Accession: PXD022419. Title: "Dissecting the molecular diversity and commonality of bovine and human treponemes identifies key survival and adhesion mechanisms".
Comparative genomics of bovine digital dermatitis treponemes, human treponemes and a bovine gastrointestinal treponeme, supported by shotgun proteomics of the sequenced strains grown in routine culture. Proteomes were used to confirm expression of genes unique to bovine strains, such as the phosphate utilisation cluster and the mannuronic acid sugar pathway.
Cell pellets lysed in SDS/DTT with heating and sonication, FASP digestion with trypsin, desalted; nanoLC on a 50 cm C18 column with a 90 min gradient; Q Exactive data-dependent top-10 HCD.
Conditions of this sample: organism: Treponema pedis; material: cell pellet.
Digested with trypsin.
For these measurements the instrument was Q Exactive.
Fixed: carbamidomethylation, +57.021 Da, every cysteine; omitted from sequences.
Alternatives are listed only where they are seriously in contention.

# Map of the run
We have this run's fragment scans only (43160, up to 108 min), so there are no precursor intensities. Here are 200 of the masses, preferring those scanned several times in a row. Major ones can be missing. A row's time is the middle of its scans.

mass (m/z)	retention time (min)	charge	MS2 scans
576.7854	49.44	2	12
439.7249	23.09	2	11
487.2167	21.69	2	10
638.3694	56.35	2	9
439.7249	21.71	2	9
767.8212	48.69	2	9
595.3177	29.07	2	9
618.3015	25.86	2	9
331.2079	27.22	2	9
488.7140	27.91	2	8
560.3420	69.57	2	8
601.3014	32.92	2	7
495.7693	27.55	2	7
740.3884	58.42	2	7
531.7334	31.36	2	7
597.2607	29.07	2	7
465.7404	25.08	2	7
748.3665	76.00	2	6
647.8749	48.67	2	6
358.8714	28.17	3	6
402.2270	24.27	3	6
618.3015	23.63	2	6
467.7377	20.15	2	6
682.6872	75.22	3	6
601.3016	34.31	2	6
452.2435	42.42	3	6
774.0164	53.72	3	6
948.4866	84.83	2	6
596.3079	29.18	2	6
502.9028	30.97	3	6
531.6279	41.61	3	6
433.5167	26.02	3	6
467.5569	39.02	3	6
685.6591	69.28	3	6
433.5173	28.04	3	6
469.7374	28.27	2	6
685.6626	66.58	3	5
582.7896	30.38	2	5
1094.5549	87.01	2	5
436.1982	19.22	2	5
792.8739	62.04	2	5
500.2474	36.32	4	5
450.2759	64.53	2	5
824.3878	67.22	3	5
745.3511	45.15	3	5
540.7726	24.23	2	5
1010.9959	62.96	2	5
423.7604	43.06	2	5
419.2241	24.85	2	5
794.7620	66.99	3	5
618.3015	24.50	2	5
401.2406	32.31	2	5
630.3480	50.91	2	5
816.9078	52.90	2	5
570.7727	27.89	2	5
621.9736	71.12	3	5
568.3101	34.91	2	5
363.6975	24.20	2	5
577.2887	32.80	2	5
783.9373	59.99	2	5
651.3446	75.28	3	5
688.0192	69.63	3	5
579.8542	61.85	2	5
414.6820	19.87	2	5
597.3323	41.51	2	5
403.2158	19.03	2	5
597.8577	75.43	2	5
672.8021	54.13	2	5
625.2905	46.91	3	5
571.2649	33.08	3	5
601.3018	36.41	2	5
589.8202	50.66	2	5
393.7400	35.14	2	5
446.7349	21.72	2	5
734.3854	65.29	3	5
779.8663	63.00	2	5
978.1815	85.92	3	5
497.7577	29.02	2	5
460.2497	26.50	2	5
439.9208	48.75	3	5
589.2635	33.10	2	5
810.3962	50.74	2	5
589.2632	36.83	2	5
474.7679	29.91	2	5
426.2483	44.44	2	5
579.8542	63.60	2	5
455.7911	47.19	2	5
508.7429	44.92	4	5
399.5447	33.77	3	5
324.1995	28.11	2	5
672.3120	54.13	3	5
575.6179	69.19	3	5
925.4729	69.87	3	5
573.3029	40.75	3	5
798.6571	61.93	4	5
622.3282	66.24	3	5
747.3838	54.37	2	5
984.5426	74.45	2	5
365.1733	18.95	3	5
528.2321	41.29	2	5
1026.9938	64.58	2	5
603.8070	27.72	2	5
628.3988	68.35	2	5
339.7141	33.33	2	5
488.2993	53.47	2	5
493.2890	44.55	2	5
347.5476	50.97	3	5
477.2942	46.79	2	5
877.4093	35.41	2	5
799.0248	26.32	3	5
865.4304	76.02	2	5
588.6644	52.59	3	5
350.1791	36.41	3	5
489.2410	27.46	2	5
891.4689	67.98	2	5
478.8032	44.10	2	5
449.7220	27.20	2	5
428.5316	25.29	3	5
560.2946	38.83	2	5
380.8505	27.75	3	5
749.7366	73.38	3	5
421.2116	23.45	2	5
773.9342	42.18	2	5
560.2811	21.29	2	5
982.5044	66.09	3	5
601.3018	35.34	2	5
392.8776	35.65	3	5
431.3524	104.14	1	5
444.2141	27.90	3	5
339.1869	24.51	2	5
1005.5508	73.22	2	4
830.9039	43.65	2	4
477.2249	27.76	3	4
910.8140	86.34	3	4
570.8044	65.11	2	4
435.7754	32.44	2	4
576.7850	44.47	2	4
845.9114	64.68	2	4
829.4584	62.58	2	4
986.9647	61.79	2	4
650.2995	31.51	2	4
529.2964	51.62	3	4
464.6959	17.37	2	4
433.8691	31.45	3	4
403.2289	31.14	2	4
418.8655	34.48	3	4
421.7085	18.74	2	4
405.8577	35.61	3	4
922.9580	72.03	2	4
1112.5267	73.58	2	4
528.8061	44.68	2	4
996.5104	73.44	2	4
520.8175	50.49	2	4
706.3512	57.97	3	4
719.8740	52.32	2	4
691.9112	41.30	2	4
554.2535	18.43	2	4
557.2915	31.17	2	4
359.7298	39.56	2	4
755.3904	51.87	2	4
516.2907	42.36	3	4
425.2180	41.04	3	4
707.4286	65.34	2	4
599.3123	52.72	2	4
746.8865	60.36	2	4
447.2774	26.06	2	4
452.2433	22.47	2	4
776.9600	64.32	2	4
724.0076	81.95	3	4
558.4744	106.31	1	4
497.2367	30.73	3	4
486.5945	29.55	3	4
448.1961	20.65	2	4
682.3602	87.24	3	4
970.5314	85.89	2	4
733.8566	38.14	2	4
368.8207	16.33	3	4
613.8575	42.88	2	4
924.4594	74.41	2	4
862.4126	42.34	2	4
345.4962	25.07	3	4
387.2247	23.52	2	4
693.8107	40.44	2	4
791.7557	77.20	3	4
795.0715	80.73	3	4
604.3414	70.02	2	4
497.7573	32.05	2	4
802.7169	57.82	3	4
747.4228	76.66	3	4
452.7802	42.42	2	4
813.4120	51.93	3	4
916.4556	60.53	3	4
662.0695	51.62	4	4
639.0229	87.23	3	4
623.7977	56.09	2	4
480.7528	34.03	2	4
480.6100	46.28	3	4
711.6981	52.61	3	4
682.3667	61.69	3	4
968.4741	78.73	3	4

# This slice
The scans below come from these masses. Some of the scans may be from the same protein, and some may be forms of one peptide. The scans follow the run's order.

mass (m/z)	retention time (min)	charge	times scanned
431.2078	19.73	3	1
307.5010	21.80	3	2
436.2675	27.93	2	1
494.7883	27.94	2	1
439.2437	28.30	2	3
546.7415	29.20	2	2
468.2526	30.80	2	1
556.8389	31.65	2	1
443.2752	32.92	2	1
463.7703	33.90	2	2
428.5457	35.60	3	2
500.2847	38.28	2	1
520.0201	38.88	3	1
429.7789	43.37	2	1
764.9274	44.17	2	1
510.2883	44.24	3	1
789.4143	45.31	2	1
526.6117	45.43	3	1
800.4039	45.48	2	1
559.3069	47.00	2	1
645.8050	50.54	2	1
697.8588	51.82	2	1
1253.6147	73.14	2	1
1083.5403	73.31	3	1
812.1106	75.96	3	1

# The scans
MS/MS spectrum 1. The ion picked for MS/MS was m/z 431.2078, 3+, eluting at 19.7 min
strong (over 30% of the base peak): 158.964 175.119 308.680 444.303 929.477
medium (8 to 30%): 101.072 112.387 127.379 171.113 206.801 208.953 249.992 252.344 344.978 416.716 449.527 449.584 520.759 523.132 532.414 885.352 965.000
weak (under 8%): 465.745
Annotated peaks:
* 175.12 = y1
* 444.30 = y3
* 308.68 = y5^2
* 416.72 = y7^2
* 929.48 = y8
* 520.76 = y9-NH3^2
* 101.07 = immonium Q
Proposed peptide: M(+15.99)SQPTDGDIRR
Match confidence: secure

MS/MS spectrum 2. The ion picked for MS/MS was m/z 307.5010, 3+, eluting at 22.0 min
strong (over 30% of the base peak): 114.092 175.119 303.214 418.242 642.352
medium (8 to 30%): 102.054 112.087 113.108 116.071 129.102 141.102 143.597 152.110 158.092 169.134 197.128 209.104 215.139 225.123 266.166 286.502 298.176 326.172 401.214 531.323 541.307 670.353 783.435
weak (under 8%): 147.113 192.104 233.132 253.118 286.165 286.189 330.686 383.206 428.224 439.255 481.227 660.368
Annotated peaks:
* 175.12 = y1
* 303.21 = y2
* 152.11 = y2^2
* 418.24 = y3
* 531.32 = y4
* 266.17 = y4^2
* 660.37 = y5
* 330.69 = y5^2
* 158.09 = y1-NH3
* 286.19 = y2-NH3
* 143.60 = y2-NH3^2
* 401.21 = y3-NH3
* 642.35 = y5-H2O
* 197.13 = b2-CH4SO
* 326.17 = b3-CH4SO
* 439.26 = b4-CH4SO
* 233.13 = a2
* 102.05 = immonium E
* 112.09 = immonium R-NH3
Proposed peptide: M(+15.99)IELDKR
Match confidence: secure

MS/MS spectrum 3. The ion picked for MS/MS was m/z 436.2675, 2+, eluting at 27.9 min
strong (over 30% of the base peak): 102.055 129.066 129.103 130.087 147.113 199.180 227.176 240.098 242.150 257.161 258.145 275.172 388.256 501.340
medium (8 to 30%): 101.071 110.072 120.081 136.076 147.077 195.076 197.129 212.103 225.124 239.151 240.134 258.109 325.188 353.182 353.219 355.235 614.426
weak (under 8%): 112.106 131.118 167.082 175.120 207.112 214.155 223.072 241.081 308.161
Annotated peaks:
* 147.11 = y1
* 275.17 = y2
* 388.26 = y3
* 501.34 = y4
* 614.43 = y5
* 258.11 = b2
* 129.10 = y1-H2O
* 130.09 = y1-NH3
* 257.16 = y2-H2O
* 258.15 = y2-NH3
* 240.10 = b2-H2O
* 241.08 = b2-NH3
* 353.18 = b3-H2O
* 102.06 = a1
* 199.18 = int(IL-CO)
* 214.16 = int(QI-CO)
* 227.18 = int(IL)
* 242.15 = int(QI)
* 355.24 = int(QIL)
* 101.07 = immonium Q
Proposed peptide: EQILIQK
Match confidence: probable

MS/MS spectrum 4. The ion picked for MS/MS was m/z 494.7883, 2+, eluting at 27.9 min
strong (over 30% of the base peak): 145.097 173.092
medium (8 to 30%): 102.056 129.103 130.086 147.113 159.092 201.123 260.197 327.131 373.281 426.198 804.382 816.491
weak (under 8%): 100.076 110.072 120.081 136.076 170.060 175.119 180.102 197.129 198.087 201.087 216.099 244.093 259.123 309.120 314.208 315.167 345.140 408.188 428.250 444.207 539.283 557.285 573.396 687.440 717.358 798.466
Annotated peaks:
* 147.11 = y1
* 260.20 = y2
* 373.28 = y3
* 573.40 = y5
* 687.44 = y6
* 816.49 = y7
* 173.09 = b2
* 129.10 = y1-H2O
* 130.09 = y1-NH3
* 798.47 = y7-H2O
* 145.10 = a2
* 198.09 = int(NT-H2O)
* 201.09 = int(AE)
* 201.12 = int(TV)
* 216.10 = int(NT)
* 244.09 = int(EN)
* 314.21 = int(TVL)
* 315.17 = int(NTV)
* 327.13 = int(ENT-H2O)
* 345.14 = int(ENT)
* 428.25 = int(NTVL)
* 444.21 = int(ENTV)
* 102.06 = immonium E
Proposed peptide: TAENTVLIK
Match confidence: secure

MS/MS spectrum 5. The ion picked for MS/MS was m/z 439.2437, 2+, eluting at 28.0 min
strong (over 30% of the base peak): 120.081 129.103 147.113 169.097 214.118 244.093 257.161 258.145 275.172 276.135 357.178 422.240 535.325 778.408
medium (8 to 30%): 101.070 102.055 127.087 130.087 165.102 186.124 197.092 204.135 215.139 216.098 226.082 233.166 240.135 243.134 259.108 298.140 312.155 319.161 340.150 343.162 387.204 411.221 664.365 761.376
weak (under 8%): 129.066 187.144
Annotated peaks:
* 147.11 = y1
* 275.17 = y2
* 422.24 = y3
* 535.33 = y4
* 664.37 = y5
* 778.41 = y6
* 214.12 = b2
* 343.16 = b3
* 129.10 = y1-H2O
* 130.09 = y1-NH3
* 257.16 = y2-H2O
* 258.15 = y2-NH3
* 761.38 = y6-NH3
* 197.09 = b2-NH3
* 186.12 = a2
* 215.14 = int(EI-CO)
* 216.10 = int(NE-CO)
* 226.08 = int(NE-H2O)
* 243.13 = int(EI)
* 244.09 = int(NE)
* 276.14 = int(FQ)
* 357.18 = int(NEI)
* 101.07 = immonium Q
* 102.06 = immonium E
* 120.08 = immonium F
Proposed peptide: VNEIFQK
Match confidence: secure

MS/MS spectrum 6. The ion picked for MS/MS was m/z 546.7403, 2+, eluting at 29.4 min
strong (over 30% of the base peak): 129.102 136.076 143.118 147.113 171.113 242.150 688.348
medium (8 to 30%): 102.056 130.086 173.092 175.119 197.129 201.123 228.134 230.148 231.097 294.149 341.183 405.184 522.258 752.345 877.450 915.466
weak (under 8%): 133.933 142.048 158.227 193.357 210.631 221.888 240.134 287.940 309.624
Annotated peaks: -
Proposed peptide: no confident match

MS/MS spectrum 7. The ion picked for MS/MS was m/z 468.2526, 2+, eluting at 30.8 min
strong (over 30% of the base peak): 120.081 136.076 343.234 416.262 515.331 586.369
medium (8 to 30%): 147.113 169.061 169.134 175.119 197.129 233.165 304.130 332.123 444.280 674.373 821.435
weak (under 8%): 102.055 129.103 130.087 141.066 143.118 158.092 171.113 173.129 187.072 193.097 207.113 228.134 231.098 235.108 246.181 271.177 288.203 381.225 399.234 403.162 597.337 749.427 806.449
Annotated peaks:
* 175.12 = y1
* 288.20 = y2
* 416.26 = y3
* 515.33 = y4
* 586.37 = y5
* 749.43 = y6
* 806.45 = y7
* 187.07 = b2
* 158.09 = y1-NH3
* 271.18 = y2-NH3
* 399.23 = y3-NH3
* 169.06 = b2-H2O
* 332.12 = b3-H2O
* 403.16 = b4-H2O
* 102.06 = a1
* 143.12 = int(AV-CO)
* 171.11 = int(AV)
* 207.11 = int(YA-CO)
* 228.13 = int(VQ)
* 235.11 = int(YA)
* 136.08 = immonium Y
Proposed peptide: EGYAVQIR
Match confidence: secure

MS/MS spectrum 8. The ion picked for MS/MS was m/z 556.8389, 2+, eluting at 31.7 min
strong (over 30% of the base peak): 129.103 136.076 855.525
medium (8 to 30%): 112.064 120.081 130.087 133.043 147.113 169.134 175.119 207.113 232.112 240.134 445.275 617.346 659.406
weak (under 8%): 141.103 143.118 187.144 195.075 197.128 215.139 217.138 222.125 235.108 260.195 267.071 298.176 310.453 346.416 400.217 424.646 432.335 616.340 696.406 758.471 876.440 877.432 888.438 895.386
Annotated peaks:
* 147.11 = y1
* 260.20 = y2
* 445.28 = y4
* 659.41 = y6
* 758.47 = y7
* 855.53 = y8
* 129.10 = y1-H2O
* 130.09 = y1-NH3
* 240.13 = b2-H2O
* 298.18 = int(PVT)
* 400.22 = int(TLGQ)
Proposed peptide: KEPVTLGQLK
Match confidence: secure

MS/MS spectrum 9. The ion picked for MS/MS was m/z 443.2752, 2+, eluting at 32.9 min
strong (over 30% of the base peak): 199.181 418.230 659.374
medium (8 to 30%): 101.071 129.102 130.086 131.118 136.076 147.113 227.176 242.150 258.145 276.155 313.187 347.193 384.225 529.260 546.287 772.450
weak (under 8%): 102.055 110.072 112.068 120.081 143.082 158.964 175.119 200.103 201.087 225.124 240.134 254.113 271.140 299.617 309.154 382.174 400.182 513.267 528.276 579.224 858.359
Annotated peaks:
* 147.11 = y1
* 276.16 = y2
* 347.19 = y3
* 418.23 = y4
* 546.29 = y5
* 659.37 = y6
* 772.45 = y7
* 227.18 = b2
* 129.10 = y1-H2O
* 130.09 = y1-NH3
* 258.15 = y2-H2O
* 528.28 = y5-H2O
* 529.26 = y5-NH3
* 199.18 = a2
* 143.08 = int(AA)
* 200.10 = int(QA)
* 201.09 = int(AE)
* 242.15 = int(LQ)
* 271.14 = int(QAA)
* 313.19 = int(LQA)
* 384.23 = int(LQAA)
* 400.18 = int(QAAE)
* 101.07 = immonium Q
* 102.06 = immonium E
Proposed peptide: LLLQAAEK
Match confidence: secure

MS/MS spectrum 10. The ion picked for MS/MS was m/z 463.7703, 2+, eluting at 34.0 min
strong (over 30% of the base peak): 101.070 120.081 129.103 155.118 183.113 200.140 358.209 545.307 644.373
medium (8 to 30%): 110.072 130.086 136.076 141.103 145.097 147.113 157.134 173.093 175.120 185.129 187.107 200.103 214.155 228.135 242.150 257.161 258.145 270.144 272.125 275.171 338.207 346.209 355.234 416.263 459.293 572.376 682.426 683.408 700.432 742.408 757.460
Annotated peaks:
* 147.11 = y1
* 358.21 = y3
* 742.41 = y7
* 185.13 = b2
* 242.15 = b3
* 129.10 = y1-H2O
* 130.09 = y1-NH3
* 157.13 = a2
* 214.16 = a3
Proposed peptide: IAGVDLPNK
Match confidence: probable
Other possibilities: IAGVDIPNK (outside chance)

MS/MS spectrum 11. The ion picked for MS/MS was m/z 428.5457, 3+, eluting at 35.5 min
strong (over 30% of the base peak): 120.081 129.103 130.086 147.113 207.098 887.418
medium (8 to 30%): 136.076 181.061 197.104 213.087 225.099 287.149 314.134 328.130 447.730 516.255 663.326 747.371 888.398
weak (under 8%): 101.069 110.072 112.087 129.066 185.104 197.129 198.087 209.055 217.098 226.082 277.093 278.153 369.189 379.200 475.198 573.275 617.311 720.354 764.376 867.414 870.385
Annotated peaks:
* 147.11 = y1
* 278.15 = y2
* 379.20 = y3
* 747.37 = y6
* 447.73 = y7^2
* 129.10 = y1-H2O
* 130.09 = y1-NH3
* 573.28 = y5-H2O
* 225.10 = b2-H2O
* 226.08 = b2-NH3
* 887.42 = b7-H2O
* 888.40 = b7-NH3
* 101.07 = a1
* 213.09 = int(PD)
* 314.13 = int(PDT)
* 369.19 = int(RPD)
* 516.26 = int(FRPD)
* 112.09 = immonium R-NH3
* 120.08 = immonium F
Proposed peptide: QNFFRPDTMK
Match confidence: secure

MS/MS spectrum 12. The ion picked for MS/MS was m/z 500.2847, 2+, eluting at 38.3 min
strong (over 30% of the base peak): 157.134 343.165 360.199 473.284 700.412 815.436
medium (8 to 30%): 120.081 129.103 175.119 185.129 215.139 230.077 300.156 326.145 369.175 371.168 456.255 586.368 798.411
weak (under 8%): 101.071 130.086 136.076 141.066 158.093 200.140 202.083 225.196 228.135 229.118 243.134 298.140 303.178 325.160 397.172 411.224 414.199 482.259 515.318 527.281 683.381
Annotated peaks:
* 175.12 = y1
* 303.18 = y2
* 360.20 = y3
* 473.28 = y4
* 586.37 = y5
* 700.41 = y6
* 815.44 = y7
* 185.13 = b2
* 300.16 = b3
* 414.20 = b4
* 527.28 = b5
* 158.09 = y1-NH3
* 456.26 = y4-NH3
* 683.38 = y6-NH3
* 798.41 = y7-NH3
* 397.17 = b4-NH3
* 157.13 = a2
* 200.14 = int(NL-CO)
* 202.08 = int(DN-CO)
* 228.14 = int(NL)
* 229.12 = int(LD)
* 230.08 = int(DN)
* 101.07 = immonium Q
Proposed peptide: ALDNLIGQR
Match confidence: secure

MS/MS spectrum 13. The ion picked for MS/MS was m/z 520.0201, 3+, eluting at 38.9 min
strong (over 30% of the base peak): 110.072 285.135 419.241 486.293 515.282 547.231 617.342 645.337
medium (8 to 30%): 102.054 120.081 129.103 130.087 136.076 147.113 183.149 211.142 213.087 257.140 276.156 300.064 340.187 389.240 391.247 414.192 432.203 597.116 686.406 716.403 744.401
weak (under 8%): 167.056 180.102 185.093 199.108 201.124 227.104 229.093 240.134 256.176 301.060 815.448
Annotated peaks: -
Proposed peptide: no reliable match

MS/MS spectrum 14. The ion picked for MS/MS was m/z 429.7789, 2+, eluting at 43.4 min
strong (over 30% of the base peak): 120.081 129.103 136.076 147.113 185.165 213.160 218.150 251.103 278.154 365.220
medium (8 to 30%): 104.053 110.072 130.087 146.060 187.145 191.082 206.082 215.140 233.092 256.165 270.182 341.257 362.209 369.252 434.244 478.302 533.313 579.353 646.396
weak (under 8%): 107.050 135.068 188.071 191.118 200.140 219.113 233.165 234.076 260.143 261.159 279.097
Annotated peaks:
* 147.11 = y1
* 278.15 = y2
* 434.24 = y4
* 533.31 = y5
* 646.40 = y6
* 213.16 = b2
* 129.10 = y1-H2O
* 130.09 = y1-NH3
* 260.14 = y2-H2O
* 185.17 = a2
* 256.17 = int(VGV)
* 270.18 = int(IVG)
* 369.25 = int(VIVG)
* 104.05 = immonium M
Proposed peptide: LVIVGVMK
Match confidence: secure

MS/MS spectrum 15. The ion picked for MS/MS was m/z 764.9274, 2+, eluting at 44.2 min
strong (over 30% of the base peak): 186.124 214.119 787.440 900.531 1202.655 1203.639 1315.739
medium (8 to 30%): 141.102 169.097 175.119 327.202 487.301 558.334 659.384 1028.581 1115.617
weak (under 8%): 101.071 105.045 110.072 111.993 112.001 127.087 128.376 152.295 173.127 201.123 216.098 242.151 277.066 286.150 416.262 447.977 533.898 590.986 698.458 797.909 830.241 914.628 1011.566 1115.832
Annotated peaks:
* 175.12 = y1
* 416.26 = y3
* 487.30 = y4
* 558.33 = y5
* 659.38 = y6
* 787.44 = y7
* 900.53 = y8
* 1028.58 = y9
* 1115.62 = y10
* 1202.66 = y11
* 1315.74 = y12
* 214.12 = b2
* 327.20 = b3
* 286.15 = y2-NH3
* 1011.57 = y9-NH3
* 186.12 = a2
* 173.13 = int(LS-CO)
* 201.12 = int(LS)
* 216.10 = int(SQ)
* 242.15 = int(QL)
* 101.07 = immonium Q
Proposed peptide: NVLSSQLQTAALQR
Match confidence: secure

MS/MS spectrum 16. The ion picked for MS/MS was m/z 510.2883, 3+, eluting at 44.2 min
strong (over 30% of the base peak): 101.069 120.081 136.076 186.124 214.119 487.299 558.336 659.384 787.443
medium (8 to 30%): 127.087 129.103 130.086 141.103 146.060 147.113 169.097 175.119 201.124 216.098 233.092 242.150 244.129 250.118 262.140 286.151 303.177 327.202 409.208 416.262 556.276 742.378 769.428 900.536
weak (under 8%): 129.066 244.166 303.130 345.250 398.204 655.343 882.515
The same neutral mass as scan 15, at another charge and at about the same time. Shared peaks include that scan's b2, b3, y1, y3, y4, y5, y6 and y7.
Annotated peaks:
* 175.12 = y1
* 303.18 = y2
* 416.26 = y3
* 487.30 = y4
* 558.34 = y5
* 659.38 = y6
* 787.44 = y7
* 214.12 = b2
* 327.20 = b3
* 286.15 = y2-NH3
* 769.43 = y7-H2O
* 882.52 = y8-H2O
* 186.12 = a2
* 201.12 = int(LS)
* 216.10 = int(SQ)
* 242.15 = int(QL)
* 244.13 = int(TAA)
* 303.13 = int(SSQ)
Proposed peptide: NVLSSQLQTAALQR
Match confidence: secure
Further peaks fit a co-eluting peptide: NYSVFFDK (2+), giving y1 147.11, y2 262.14, y3 409.21, y4 556.28, y5 655.34, y6 742.38

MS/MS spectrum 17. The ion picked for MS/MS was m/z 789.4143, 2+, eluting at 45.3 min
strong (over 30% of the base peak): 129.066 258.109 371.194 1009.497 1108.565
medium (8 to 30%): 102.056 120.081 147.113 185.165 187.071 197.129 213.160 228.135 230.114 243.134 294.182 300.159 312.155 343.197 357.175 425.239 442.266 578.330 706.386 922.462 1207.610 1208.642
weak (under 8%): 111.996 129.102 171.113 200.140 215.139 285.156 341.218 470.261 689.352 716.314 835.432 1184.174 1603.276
Annotated peaks:
* 147.11 = y1
* 294.18 = y2
* 578.33 = y5
* 706.39 = y6
* 835.43 = y7
* 922.46 = y8
* 1009.50 = y9
* 1108.57 = y10
* 129.07 = b2
* 258.11 = b3
* 371.19 = b4
* 470.26 = b5
* 129.10 = y1-H2O
* 230.11 = a3
* 343.20 = a4
* 442.27 = a5
* 185.17 = int(IV-CO)
* 187.07 = int(GE)
* 200.14 = int(NL-CO)
* 213.16 = int(IV)
* 215.14 = int(EI-CO)
* 228.14 = int(NL)
* 243.13 = int(EI)
* 285.16 = int(GNL)
* 300.16 = int(GEI)
* 102.06 = immonium E
* 120.08 = immonium F
Proposed peptide: AGEIVVSSEQGNLFK
Match confidence: secure

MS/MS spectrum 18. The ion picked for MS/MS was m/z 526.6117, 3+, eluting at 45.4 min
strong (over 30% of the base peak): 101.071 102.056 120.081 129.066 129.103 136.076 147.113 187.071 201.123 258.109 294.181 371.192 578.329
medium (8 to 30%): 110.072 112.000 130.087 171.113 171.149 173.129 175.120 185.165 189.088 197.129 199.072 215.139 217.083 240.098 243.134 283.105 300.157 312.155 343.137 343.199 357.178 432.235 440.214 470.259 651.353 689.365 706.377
Same neutral mass as scan 17, at another charge and at about the same time. Shared peaks include that scan's b2, b3, b4, b5, y1, y2, y5 and y6.
Annotated peaks:
* 147.11 = y1
* 294.18 = y2
* 578.33 = y5
* 706.38 = y6
* 129.07 = b2
* 258.11 = b3
* 371.19 = b4
* 470.26 = b5
* 129.10 = y1-H2O
* 130.09 = y1-NH3
* 689.37 = y6-NH3
* 240.10 = b3-H2O
* 101.07 = a2
* 343.20 = a4
* 187.07 = int(GE)
* 189.09 = int(SE-CO)
* 199.07 = int(SE-H2O)
* 215.14 = int(EI-CO)
* 217.08 = int(SE)
* 243.13 = int(EI)
* 300.16 = int(GEI)
* 102.06 = immonium E
* 120.08 = immonium F
Proposed peptide: AGEIVVSSEQGNLFK
Match confidence: secure

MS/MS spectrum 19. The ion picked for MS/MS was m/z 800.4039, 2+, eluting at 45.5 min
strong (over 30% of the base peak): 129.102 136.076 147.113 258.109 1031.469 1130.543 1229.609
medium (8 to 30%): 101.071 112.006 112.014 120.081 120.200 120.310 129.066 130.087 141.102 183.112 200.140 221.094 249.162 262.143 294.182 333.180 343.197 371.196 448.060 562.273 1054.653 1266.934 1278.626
Against scan 17, the neutral mass is about 21.98 Da heavier. Shared peaks include that scan's b2, b3, b4, y1 and y2. Moved by the same mass: scan 17's y9 to 1031.47, y10 to 1130.54.
Annotated peaks:
* 147.11 = y1
* 294.18 = y2
* 1031.47 = y9
* 1130.54 = y10
* 1229.61 = y11
* 129.07 = b2
* 258.11 = b3
* 371.20 = b4
* 129.10 = y1-H2O
* 130.09 = y1-NH3
* 101.07 = a2
* 343.20 = a4
* 120.08 = immonium F
Proposed peptide: AGEIVVSSEQGNLFK with a sodium ion in place of a proton (+21.982 Da) (unlocalised)
Match confidence: probable

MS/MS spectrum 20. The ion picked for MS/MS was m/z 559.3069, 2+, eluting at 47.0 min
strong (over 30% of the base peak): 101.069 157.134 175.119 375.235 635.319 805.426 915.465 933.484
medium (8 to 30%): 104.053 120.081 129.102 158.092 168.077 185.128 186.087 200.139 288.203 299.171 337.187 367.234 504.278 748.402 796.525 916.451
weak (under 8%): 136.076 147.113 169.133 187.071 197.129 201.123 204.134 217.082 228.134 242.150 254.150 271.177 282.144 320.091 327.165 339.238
Annotated peaks:
* 175.12 = y1
* 288.20 = y2
* 375.24 = y3
* 504.28 = y4
* 635.32 = y5
* 748.40 = y6
* 805.43 = y7
* 933.48 = y8
* 185.13 = b2
* 158.09 = y1-NH3
* 271.18 = y2-NH3
* 915.47 = y8-H2O
* 916.45 = y8-NH3
* 157.13 = a2
* 186.09 = int(QG)
* 201.12 = int(SL)
* 217.08 = int(ES)
* 242.15 = int(IQ)
* 299.17 = int(IQG)
* 104.05 = immonium M
Proposed peptide: AIQGLMESLR
Match confidence: secure

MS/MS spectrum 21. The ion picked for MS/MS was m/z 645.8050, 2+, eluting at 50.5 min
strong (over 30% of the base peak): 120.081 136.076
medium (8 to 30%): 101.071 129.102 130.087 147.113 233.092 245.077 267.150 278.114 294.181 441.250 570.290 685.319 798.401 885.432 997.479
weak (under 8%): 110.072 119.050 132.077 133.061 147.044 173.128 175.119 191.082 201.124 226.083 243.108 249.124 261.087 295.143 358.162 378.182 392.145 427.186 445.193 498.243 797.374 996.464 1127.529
Annotated peaks:
* 147.11 = y1
* 294.18 = y2
* 441.25 = y3
* 570.29 = y4
* 685.32 = y5
* 798.40 = y6
* 885.43 = y7
* 1127.53 = y9
* 278.11 = b2
* 129.10 = y1-H2O
* 130.09 = y1-NH3
* 996.46 = y8-NH3
* 498.24 = y8-H2O^2
* 261.09 = b2-NH3
* 173.13 = int(SL-CO)
* 201.12 = int(SL)
* 243.11 = int(NQ)
* 245.08 = int(DE)
* 267.15 = int(FF-CO)
* 295.14 = int(FF)
* 358.16 = int(LDE)
* 392.15 = int(DEF)
* 445.19 = int(SLDE)
* 101.07 = immonium Q
* 120.08 = immonium F
* 136.08 = immonium Y
Proposed peptide: YNQSLDEFFK
Match confidence: secure

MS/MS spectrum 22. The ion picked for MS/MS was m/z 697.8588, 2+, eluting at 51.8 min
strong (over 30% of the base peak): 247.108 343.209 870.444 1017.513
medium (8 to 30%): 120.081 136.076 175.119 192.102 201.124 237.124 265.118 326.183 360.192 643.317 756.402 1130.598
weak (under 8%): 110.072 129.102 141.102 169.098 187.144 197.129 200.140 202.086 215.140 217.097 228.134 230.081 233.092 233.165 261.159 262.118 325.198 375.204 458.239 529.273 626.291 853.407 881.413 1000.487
Annotated peaks:
* 175.12 = y1
* 343.21 = y3
* 458.24 = y4
* 529.27 = y5
* 643.32 = y6
* 756.40 = y7
* 870.44 = y8
* 1017.51 = y9
* 1130.60 = y10
* 265.12 = b2
* 325.20 = y3-H2O
* 326.18 = y3-NH3
* 626.29 = y6-NH3
* 1000.49 = y9-NH3
* 247.11 = b2-H2O
* 360.19 = b3-H2O
* 237.12 = a2
* 141.10 = int(PA-CO)
* 169.10 = int(PA)
* 187.14 = int(TL-CO)
* 197.13 = int(TL-H2O)
* 200.14 = int(NI-CO)
* 215.14 = int(TL)
* 228.13 = int(NI)
* 233.17 = int(LF-CO)
* 261.16 = int(LF)
* 262.12 = int(FN)
* 375.20 = int(LFN)
* 120.08 = immonium F
* 136.08 = immonium Y
Proposed peptide: YTLFNINADPAR
Match confidence: secure

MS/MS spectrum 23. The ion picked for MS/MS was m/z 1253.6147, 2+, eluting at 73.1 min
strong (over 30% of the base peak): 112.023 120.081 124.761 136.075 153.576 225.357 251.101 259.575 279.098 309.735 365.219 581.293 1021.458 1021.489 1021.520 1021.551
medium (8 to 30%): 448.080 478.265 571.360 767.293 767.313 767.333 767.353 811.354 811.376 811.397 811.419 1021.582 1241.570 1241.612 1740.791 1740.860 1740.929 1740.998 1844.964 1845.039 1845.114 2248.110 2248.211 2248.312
Annotated peaks:
* 365.22 = y3
* 581.29 = y5
* 1021.52 = y9
* 1241.61 = y11
* 279.10 = b2
* 767.33 = b6
* 1021.46 = b9-NH3
* 251.10 = a2
* 120.08 = immonium F
* 136.08 = immonium Y
Proposed peptide: DYFNNILASQVGYPITESEFAK
Match confidence: probable

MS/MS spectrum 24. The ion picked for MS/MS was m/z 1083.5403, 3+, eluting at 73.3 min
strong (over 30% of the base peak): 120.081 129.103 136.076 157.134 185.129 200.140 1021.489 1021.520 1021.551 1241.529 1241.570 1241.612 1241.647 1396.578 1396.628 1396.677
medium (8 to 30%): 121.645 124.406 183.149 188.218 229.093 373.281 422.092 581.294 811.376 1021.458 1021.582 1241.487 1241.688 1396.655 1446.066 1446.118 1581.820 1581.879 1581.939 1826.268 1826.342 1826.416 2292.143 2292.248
Relative to scan 23, this peptide measures about 742.38 Da heavier. Shared peaks include scan 23's y5, y9 and y11. Moved by the same mass: that scan's b2 to 1021.49 (b9 here).
Annotated peaks:
* 581.29 = y5
* 811.38 = y7
* 1021.52 = y9
* 1241.61 = y11
* 185.13 = b2
* 1021.49 = b9
* 1396.63 = b12
* 129.10 = y1-H2O
* 200.14 = y2-H2O
* 157.13 = a2
* 120.08 = immonium F
* 136.08 = immonium Y
Proposed peptide: ALDSEVKDYFNNILASQVGYPITESEFAK
Match confidence: probable

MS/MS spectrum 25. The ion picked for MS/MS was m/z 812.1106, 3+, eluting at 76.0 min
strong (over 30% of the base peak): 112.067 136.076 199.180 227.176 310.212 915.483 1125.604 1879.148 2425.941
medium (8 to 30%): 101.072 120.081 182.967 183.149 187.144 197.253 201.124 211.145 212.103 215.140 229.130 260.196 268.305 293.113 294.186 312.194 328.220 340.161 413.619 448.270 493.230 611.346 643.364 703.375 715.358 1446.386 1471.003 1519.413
Annotated peaks:
* 260.20 = y2
* 715.36 = y5
* 915.48 = y7
* 1125.60 = y9
* 227.18 = b2
* 328.22 = b3
* 643.36 = b6
* 310.21 = b3-H2O
* 199.18 = a2
* 183.15 = int(PI-CO)
* 187.14 = int(LT-CO)
* 201.12 = int(LS)
* 211.15 = int(PI)
* 212.10 = int(PN)
* 215.14 = int(LT)
* 293.11 = int(YE)
* 340.16 = int(PNQ)
* 493.23 = int(TVYE)
* 101.07 = immonium Q
* 136.08 = immonium Y
Proposed peptide: LLTLSDVIDPNQPITVYEYIK
Match confidence: probable

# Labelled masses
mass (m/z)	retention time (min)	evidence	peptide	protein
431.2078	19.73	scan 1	M(+15.99)SQPTDGDIRR	Basic membrane protein (S6A1J5)
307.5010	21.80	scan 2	M(+15.99)IELDKR	rpsF
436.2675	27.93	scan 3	EQILIQK	Basic membrane protein (S6A1J5)
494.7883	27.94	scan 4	TAENTVLIK	Basic membrane protein (S6A1J5)
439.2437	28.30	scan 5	VNEIFQK	Membrane lipoprotein TmpC (S6A3W3)
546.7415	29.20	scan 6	unassigned	-
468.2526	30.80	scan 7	EGYAVQIR	Basic membrane protein (S6A1J5)
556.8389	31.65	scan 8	KEPVTLGQLK	Basic membrane protein (S6A1J5)
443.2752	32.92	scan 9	LLLQAAEK	Basic membrane protein (S6A1J5)
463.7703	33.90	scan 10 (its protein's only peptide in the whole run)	IAGVDLPNK	a variant or close relative of rpsM (rests on one peptide)
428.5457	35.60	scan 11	QNFFRPDTMK	Basic membrane protein (S6A1J5)
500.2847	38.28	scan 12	ALDNLIGQR	Basic membrane protein (S6A1J5)
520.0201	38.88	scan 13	unassigned	-
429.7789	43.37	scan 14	LVIVGVMK	Basic membrane protein (S6A1J5)
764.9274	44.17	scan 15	NVLSSQLQTAALQR	Basic membrane protein (S6A1J5)
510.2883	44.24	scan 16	NVLSSQLQTAALQR	Basic membrane protein (S6A1J5)
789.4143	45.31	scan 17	AGEIVVSSEQGNLFK	Membrane lipoprotein TmpC (S6A3W3)
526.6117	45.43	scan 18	AGEIVVSSEQGNLFK	Membrane lipoprotein TmpC (S6A3W3)
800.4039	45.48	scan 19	AGEIVVSSEQGNLFK and a sodium ion in place of a proton (+21.982 Da), position not fixed by the fragments	Membrane lipoprotein TmpC (S6A3W3)
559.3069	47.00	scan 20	AIQGLMESLR	Basic membrane protein (S6A1J5)
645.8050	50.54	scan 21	YNQSLDEFFK	Basic membrane protein (S6A1J5)
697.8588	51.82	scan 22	YTLFNINADPAR	rpsF
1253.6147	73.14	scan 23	DYFNNILASQVGYPITESEFAK	Basic membrane protein (S6A1J5)
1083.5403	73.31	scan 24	ALDSEVKDYFNNILASQVGYPITESEFAK	Basic membrane protein (S6A1J5)
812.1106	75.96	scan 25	LLTLSDVIDPNQPITVYEYIK	Basic membrane protein (S6A1J5)

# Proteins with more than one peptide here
- Scans 1, 3, 4, 7, 8, 9, 11, 12, 14, 15, 16, 20, 21, 23, 24 and 25: 15 peptides of Basic membrane protein (TPE_2259, S6A1J5, Treponema pedis). These scans cover residues 35-44, 66-82, 87-115, 121-130, 146-152, 165-175, 182-199, 234-241 and 294-347 of its 358 residues.
- Scans 2 and 22: 2 peptides of Small ribosomal subunit protein bS6 (rpsF, S5ZMW9, Treponema pedis). These scans cover residues 52-70 of its 87 residues.
- Scans 5, 17, 18 and 19: 2 peptides of Membrane lipoprotein TmpC (TPE_1411, S6A3W3, Treponema pedis). These scans cover residues 334-340 and 343-357 of its 357 residues.